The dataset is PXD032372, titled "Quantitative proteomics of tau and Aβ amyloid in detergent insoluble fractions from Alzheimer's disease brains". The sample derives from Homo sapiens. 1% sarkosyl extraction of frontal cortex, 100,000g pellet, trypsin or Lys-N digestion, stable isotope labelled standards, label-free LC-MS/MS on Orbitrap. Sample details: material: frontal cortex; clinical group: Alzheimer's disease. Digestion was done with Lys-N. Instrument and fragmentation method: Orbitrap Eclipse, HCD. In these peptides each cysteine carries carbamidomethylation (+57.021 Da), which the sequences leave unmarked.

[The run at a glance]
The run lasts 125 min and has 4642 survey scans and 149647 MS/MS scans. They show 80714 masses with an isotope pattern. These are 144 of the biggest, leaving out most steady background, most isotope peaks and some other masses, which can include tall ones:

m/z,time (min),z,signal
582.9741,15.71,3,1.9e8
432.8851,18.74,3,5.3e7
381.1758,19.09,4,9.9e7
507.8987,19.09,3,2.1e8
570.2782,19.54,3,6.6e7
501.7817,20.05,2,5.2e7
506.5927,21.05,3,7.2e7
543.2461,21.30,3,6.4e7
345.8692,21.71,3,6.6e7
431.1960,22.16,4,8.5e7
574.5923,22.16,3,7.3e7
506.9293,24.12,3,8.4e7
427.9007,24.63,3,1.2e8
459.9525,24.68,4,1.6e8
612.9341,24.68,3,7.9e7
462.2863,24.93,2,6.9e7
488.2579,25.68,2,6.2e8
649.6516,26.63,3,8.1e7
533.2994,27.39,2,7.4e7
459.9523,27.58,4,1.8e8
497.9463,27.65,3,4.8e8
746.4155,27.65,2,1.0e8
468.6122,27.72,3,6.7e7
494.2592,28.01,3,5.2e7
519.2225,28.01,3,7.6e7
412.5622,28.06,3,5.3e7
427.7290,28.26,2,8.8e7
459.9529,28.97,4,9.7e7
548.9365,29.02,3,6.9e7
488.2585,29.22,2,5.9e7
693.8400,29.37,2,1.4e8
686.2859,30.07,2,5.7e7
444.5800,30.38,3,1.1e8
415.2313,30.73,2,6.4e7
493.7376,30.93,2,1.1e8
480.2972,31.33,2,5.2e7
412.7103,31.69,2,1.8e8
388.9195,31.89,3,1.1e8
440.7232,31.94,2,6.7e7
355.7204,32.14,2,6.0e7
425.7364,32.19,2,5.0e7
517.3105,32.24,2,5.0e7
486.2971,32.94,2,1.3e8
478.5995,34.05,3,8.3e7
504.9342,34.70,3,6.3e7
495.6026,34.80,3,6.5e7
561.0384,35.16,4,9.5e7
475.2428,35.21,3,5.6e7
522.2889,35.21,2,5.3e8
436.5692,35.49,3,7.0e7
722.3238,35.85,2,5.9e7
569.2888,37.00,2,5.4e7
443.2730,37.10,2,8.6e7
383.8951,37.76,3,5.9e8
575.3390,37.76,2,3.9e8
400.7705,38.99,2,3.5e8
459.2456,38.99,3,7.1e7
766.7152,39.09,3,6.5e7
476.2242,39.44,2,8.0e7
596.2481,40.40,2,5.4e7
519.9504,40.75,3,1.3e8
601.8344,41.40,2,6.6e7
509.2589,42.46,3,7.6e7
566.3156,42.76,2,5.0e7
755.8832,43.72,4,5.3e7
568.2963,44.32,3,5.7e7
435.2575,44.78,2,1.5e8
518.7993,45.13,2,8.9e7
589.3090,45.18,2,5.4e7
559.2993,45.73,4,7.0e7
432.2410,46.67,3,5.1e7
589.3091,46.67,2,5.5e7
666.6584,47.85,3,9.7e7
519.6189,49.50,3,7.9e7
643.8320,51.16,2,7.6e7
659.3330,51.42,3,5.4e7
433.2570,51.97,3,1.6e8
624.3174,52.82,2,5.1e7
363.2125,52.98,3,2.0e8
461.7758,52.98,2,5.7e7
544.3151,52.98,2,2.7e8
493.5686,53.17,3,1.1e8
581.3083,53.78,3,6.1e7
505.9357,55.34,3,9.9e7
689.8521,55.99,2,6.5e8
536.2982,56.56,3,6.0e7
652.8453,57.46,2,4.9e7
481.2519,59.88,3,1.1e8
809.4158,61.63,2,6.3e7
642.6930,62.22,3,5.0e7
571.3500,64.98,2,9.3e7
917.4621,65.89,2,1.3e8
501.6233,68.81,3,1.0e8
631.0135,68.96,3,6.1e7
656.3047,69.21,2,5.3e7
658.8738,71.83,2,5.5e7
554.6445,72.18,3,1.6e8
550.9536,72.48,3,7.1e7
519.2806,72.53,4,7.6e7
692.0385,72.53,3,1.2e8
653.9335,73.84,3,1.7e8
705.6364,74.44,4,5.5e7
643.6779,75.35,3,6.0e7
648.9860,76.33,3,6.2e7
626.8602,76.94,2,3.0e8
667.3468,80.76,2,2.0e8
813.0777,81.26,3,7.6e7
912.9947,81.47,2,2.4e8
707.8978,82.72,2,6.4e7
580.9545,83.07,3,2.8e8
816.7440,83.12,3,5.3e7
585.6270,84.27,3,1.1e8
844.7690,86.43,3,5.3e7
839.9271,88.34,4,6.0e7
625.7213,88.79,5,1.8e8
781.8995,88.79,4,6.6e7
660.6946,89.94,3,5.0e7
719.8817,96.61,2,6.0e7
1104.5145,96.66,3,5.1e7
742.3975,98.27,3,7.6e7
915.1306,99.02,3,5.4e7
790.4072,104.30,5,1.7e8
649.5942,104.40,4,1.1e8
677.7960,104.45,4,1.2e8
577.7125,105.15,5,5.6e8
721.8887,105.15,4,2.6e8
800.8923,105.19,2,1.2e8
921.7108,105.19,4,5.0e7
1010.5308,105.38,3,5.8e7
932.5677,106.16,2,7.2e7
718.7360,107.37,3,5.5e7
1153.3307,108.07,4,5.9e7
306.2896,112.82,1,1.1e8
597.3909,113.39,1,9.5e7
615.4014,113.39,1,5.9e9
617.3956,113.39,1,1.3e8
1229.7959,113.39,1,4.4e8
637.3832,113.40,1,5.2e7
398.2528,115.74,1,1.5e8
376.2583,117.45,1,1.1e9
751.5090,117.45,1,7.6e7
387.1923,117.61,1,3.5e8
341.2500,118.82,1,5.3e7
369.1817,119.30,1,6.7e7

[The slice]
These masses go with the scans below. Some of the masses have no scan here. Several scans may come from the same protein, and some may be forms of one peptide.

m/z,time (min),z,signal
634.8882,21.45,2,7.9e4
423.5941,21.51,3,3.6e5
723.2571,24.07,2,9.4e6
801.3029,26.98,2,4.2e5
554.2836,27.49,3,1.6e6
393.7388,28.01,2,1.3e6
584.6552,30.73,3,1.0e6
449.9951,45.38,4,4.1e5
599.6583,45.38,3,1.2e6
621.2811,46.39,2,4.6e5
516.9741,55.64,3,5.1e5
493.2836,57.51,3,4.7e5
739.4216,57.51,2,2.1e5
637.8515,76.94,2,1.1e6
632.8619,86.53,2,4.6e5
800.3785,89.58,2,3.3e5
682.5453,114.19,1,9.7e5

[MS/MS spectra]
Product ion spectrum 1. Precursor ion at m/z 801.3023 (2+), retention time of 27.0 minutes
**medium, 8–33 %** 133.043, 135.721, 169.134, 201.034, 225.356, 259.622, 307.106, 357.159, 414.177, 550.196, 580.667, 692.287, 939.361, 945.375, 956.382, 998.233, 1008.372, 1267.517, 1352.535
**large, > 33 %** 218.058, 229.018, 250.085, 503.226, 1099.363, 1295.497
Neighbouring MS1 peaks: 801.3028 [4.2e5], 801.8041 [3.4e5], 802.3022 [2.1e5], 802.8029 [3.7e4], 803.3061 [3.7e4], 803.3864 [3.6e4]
Likeliest peptide: [+27.9949]-KKSCCSCCPVGCA [less likely, 30%]; KK[+27.9949]SCCSCCPVGCA [less likely, 5%]
Positional isomers that this scan does not fully resolve.
Peak assignments, assuming the first:
- b8+, 1099.363
- GC internal, 218.058
- y5+, 503.226
- b10+, 1295.497
- y2+, 250.085
- b11+, 1352.535
- imm(C(cam)), 133.043
- b8++, 550.196
- b7+, 939.361
- y3+, 307.106
- CPV internal, 357.159
- CPVG internal, 414.177
- b5+, 692.287

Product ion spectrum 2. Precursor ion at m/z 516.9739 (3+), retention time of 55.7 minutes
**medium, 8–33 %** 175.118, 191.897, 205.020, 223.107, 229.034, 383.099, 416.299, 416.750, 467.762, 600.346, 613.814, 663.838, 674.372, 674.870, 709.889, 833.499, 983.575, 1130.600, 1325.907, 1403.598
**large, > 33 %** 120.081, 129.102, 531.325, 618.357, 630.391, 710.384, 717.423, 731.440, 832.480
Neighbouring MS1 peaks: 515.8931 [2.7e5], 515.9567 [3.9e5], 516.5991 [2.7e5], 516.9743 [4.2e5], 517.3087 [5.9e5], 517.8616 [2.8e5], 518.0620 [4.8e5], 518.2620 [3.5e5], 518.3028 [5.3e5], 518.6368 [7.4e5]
Likeliest peptide: KGVVFSVTTVDLKR [almost certain, 99%]
Peak assignments:
- imm(F), 120.081
- b5+, 531.325
- y7+, 832.480
- y6+, 731.440
- y5+, 630.391
- b6+, 618.357
- b7+, 717.423
- y3+, 416.299
- b6-H2O+, 600.346
- y1+, 175.118
- y7++, 416.750

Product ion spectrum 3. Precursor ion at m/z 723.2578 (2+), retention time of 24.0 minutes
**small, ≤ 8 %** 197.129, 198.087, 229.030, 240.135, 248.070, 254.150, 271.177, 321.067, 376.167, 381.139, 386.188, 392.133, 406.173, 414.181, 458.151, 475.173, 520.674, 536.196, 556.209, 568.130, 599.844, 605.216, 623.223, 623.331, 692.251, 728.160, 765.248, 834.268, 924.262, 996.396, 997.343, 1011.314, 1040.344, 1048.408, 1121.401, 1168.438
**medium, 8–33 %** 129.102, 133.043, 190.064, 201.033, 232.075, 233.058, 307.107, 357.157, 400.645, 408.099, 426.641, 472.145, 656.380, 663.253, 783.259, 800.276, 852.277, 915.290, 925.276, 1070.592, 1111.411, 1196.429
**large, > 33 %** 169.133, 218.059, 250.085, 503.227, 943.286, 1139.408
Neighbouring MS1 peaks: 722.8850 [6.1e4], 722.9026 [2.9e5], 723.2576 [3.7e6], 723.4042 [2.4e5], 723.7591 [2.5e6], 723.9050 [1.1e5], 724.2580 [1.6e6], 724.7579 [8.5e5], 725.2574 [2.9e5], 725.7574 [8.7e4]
Likeliest peptide: KSCCSCCPVGCA [almost certain, 99%]
Peak assignments:
- b7+, 943.286
- GC internal, 218.059
- b9+, 1139.408
- y2+, 250.085
- PV-CO internal, 169.133
- y5+, 503.227
- y3+, 307.107
- imm(C(cam)), 133.043
- b10+, 1196.429
- a9+, 1111.411
- b6+, 783.259
- GC-CO internal, 190.064
- a7+, 915.290
- y2-H2O+, 232.075
- b7-H2O+, 925.276
- b7++, 472.145
- y6+, 663.253
- SCC internal, 408.099
- CPV internal, 357.157
- CPVG internal, 414.181
- b8++, 520.674
- b5+, 623.223
- CC internal, 321.067
- b9-H2O+, 1121.401
- a10+, 1168.438
- PVG internal, 254.150
- b6-H2O+, 765.248
- PV internal, 197.129
- b6++, 392.133
- b8+, 1040.344
- b4+, 536.196
- CCSC internal, 568.130
- b5-H2O+, 605.216
- y4+, 406.173
- b3+, 376.167
- SC internal, 248.070

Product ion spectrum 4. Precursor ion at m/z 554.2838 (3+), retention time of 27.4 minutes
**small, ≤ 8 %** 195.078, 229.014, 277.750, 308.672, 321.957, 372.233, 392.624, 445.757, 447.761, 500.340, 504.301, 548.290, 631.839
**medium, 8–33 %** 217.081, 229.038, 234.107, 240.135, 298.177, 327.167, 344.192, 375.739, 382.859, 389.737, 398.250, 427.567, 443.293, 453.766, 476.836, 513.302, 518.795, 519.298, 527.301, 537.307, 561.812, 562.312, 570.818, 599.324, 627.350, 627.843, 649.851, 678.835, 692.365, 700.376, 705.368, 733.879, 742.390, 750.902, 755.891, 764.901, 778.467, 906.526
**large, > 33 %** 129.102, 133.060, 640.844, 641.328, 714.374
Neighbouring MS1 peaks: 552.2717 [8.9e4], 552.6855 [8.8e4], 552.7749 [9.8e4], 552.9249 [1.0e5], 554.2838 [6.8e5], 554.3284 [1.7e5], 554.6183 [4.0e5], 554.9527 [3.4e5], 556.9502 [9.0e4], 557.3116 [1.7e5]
Likeliest peptide: KSRGVLHQFSGTETN [almost certain, 99%]
Peak assignments:
- y1+, 133.060
- b13++, 714.374
- b12-H2O++, 640.844
- y2+, 234.107
- b7+, 778.467
- b8++, 453.766
- b12++, 649.851
- b11++, 599.324
- b9++, 527.301
- b13-H2O++, 705.368
- b7++, 389.737
- b8+, 906.526
- b10++, 570.818
- b14-H2O++, 755.891
- y2-NH3+, 217.081
- b14++, 764.901
- b10-H2O++ isotope, 562.312
- b10-H2O++, 561.812
- b3+, 372.233

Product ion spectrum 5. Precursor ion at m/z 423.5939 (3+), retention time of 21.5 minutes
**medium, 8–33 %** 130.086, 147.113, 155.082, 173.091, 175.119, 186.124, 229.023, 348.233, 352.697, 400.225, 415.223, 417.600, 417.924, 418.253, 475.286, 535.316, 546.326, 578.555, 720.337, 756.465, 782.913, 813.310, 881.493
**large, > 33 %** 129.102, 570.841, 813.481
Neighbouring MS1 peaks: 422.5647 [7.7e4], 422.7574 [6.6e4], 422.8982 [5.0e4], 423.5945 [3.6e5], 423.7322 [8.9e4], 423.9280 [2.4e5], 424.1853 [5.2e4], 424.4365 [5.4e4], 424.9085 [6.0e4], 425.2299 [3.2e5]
Likeliest peptide: KAAGKGPLATGGIK [almost certain, 99%]
Peak assignments:
- y1-H2O+, 129.102
- y9+, 813.481
- y13++, 570.841
- y6+, 546.326
- precursor-NH3+++, 417.924
- y1+, 147.113
- y1-NH3+, 130.086
- GK internal, 186.124
- y8+, 756.465
- y12++, 535.316
- GP internal, 155.082
- y5+, 475.286
- AT internal, 173.091

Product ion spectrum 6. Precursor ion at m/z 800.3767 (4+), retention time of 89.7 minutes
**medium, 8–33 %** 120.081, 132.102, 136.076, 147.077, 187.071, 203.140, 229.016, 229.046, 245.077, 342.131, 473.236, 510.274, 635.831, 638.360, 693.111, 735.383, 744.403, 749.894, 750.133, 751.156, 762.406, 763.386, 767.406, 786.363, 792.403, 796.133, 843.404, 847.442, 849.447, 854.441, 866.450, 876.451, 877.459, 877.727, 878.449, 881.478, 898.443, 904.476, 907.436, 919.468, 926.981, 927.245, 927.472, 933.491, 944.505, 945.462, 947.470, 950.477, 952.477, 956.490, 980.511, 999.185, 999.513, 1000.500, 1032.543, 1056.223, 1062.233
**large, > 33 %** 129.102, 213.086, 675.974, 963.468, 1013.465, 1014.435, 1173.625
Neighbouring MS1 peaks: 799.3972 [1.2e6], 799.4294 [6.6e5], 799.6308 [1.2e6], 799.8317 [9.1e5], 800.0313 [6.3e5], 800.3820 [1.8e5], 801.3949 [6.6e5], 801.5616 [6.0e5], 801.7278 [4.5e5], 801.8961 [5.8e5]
Likeliest peptide: KLDEYLNSPLPDEIDENSMEDIKFSTR [highly likely, 90%]
Peak assignments:
- y17++, 1013.465
- y17+++, 675.974
- b10+, 1173.625
- b8+, 963.468
- imm(F), 120.081
- y13++, 786.363
- PDE internal, 342.131
- b7+ isotope, 877.459
- b7+, 876.451
- imm(Y), 136.076
- y5+, 638.360
- b6+, 762.406
- b8-H2O++, 473.236
- b8-H2O+, 945.462
- b6-H2O+, 744.403
- precursor-NH3++++, 796.133
- y4+, 510.274
- b11++, 635.831
- y7-NH3+, 849.447

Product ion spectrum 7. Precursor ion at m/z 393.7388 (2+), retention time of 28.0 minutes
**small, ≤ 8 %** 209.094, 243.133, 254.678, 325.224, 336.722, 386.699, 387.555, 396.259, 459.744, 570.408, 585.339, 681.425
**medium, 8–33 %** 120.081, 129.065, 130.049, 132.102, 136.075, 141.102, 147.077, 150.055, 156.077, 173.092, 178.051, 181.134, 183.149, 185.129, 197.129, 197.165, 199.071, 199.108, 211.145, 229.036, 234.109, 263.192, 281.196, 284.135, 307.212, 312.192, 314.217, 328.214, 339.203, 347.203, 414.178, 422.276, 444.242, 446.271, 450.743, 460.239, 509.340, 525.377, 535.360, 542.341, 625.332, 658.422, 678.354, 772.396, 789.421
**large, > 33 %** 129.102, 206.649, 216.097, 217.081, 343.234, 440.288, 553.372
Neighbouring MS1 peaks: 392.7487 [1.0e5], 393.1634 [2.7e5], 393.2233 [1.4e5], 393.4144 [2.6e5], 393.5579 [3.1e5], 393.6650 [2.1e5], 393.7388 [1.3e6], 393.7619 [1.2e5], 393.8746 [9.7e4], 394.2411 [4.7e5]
Likeliest peptide: KITPIQS [more likely than not, 65%]
Peak assignments:
- b5+, 553.372
- b3+, 343.234
- b4+, 440.288
- y2-NH3+, 217.081
- y2-H2O+, 216.097
- a5+, 525.377
- b5-H2O+, 535.360
- y2+, 234.109
- PIQ internal, 339.203
- b4-H2O+, 422.276
- ITP internal, 312.192
- y4+, 444.242
- b3-H2O+, 325.224
- b6+, 681.425

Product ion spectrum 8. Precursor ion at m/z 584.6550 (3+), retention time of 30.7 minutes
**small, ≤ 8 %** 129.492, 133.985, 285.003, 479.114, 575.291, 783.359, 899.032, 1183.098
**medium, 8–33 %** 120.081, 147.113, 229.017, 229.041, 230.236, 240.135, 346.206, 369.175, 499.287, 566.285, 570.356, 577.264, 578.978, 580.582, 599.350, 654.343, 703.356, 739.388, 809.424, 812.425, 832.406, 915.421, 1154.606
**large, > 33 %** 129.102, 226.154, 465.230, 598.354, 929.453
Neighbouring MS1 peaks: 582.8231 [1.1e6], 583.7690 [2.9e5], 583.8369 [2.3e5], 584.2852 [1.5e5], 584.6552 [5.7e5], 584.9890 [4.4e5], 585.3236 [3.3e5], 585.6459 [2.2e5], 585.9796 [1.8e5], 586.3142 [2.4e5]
Likeliest peptide: KEQIVPKPEEEVAQK [almost certain, 99%]
Peak assignments:
- y1-H2O+, 129.102
- y8+, 929.453
- y8++, 465.230
- PK internal, 226.154
- b5+, 598.354
- y10+, 1154.606
- b2-H2O+, 240.135
- y6+, 703.356
- a5+, 570.356
- b4+, 499.287
- y1+, 147.113
- y7+, 832.406
- y14++, 812.425
- y3+, 346.206
- precursor-NH3+++, 578.978
- b3-NH3+, 369.175
- b13++, 739.388
- b11++, 654.343

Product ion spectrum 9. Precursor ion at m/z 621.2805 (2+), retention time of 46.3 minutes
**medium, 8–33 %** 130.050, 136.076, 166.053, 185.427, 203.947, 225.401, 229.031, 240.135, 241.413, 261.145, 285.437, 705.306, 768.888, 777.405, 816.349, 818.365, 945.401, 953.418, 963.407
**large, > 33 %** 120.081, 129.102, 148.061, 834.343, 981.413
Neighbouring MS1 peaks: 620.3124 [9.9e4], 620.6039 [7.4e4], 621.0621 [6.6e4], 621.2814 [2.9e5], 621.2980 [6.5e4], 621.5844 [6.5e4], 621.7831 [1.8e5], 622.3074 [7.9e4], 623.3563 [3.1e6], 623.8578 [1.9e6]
Likeliest peptide: KEDSSSAEFLE [highly likely, 90%]
Peak assignments:
- imm(F), 120.081
- b8+, 834.343
- b9+, 981.413
- y1+, 148.061
- y2+, 261.145
- y1-H2O+, 130.050
- b2-H2O+, 240.135
- a9+, 953.418
- b9-H2O+, 963.407
- b7+, 705.306

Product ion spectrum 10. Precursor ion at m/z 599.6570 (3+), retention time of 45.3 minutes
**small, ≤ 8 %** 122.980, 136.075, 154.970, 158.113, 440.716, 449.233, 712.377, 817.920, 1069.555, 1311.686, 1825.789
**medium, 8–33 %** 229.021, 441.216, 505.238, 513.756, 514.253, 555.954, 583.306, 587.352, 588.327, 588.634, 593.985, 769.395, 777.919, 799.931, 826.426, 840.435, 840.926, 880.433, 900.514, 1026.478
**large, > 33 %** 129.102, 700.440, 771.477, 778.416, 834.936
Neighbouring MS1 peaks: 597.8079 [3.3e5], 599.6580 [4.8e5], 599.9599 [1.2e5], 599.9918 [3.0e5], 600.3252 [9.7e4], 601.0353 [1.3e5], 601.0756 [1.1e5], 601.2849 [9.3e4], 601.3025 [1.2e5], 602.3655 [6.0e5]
Likeliest peptide: KNSRPEANEALERGLL [almost certain, 99%]
Peak assignments:
- y15++, 834.936
- y6+, 700.440
- y7+, 771.477
- y14++ isotope, 778.416
- y5+, 587.352
- y14++, 777.919
- precursor-NH3+++, 593.985
- y15-NH3++, 826.426
- b9-NH3++, 505.238
- y8+, 900.514
- y14-NH3++, 769.395
- b9++, 513.756
- b8-NH3+, 880.433
- b8-NH3++, 440.716
- b8++, 449.233
- b6+, 712.377
- y12+, 1311.686

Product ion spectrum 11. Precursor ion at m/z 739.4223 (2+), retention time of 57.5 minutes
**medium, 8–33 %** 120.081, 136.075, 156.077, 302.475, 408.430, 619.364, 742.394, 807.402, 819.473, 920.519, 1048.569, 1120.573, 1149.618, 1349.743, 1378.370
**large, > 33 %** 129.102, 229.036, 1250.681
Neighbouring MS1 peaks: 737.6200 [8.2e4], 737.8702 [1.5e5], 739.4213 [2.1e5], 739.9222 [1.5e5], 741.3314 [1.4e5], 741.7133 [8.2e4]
Likeliest peptide: KVTTQTSLPLFRS [almost certain, 99%]
Peak assignments:
- y11+, 1250.681
- y8+, 920.519
- y5+, 619.364
- y10+, 1149.618
- imm(F), 120.081
- y12+, 1349.743
- y9+, 1048.569
- y7+, 819.473

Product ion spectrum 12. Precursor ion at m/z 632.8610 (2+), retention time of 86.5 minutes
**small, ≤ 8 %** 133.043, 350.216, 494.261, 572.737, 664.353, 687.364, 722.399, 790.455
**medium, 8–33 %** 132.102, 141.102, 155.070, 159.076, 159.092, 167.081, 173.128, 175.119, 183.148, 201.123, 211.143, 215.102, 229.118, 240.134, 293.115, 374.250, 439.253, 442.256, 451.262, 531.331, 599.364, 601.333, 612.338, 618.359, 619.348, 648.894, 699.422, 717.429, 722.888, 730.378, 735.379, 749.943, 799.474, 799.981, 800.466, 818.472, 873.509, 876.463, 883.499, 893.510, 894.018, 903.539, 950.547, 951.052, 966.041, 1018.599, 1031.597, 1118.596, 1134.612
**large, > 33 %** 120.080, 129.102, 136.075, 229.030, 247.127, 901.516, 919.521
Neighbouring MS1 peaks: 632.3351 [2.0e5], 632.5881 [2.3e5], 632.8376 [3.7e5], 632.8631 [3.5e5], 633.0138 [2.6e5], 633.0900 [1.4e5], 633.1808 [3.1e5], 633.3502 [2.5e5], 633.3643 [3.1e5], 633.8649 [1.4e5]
Against scan 2, the neutral mass is about 284.19 Da lighter. Shared peaks include that scan's b5+, b6+ and b7+. Moved by the same mass: that scan's y3+ to 132.102 (y1+ here).
Likeliest peptide: KGVVFSVTTVDL [almost certain, 99%]
Peak assignments:
- imm(F), 120.080
- y2+, 247.127
- b9-H2O+, 901.516
- b9+, 919.521
- b7-H2O+, 699.422
- b7+, 717.429
- b6+, 618.359
- b8-H2O+, 800.466
- b8+, 818.472
- y1+, 132.102
- b9-H2O++, 451.262
- b10+, 1018.599
- y2-H2O+, 229.118
- y11-H2O+, 1118.596
- b5+, 531.331
- b6-NH3+, 601.333
- b7-H2O++, 350.216

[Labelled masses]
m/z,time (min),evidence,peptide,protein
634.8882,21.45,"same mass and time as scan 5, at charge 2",KAAGKGPLATGGIK,TMA7
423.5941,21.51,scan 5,KAAGKGPLATGGIK,TMA7
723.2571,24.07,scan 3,KSCCSCCPVGCA,MT2A (or a close relative)
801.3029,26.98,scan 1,[+27.9949]-KKSCCSCCPVGCA (only a guess),"MT2A (or a close relative), if the peptide is right"
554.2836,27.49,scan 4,KSRGVLHQFSGTETN,AK4
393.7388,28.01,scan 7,KITPIQS (uncertain),"AK4 (or a close relative), if the peptide is right"
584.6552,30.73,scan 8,KEQIVPKPEEEVAQK,RPL17
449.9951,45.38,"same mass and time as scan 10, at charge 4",KNSRPEANEALERGLL,CLIC4
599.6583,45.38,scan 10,KNSRPEANEALERGLL,CLIC4
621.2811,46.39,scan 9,KEDSSSAEFLE,SNX1
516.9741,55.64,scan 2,KGVVFSVTTVDLKR,CLIC4
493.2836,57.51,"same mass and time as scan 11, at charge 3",KVTTQTSLPLFRS,SNX1
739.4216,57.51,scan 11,KVTTQTSLPLFRS,SNX1
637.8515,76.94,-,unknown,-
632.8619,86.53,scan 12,KGVVFSVTTVDL,CLIC4
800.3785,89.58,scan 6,KLDEYLNSPLPDEIDENSMEDIKFSTR,CLIC4
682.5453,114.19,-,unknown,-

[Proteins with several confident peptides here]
- Scans 2, 6, 10 and 12: 4 peptides of Chloride intracellular channel protein 4 (CLIC4, Q9Y696). These scans cover residues 48-61, 130-145 and 150-176 of its 253 residues.
- Scans 9 and 11: 2 peptides of Sorting nexin-1 (SNX1, Q13596). These scans cover residues 166-178 and 226-236 of its 522 residues.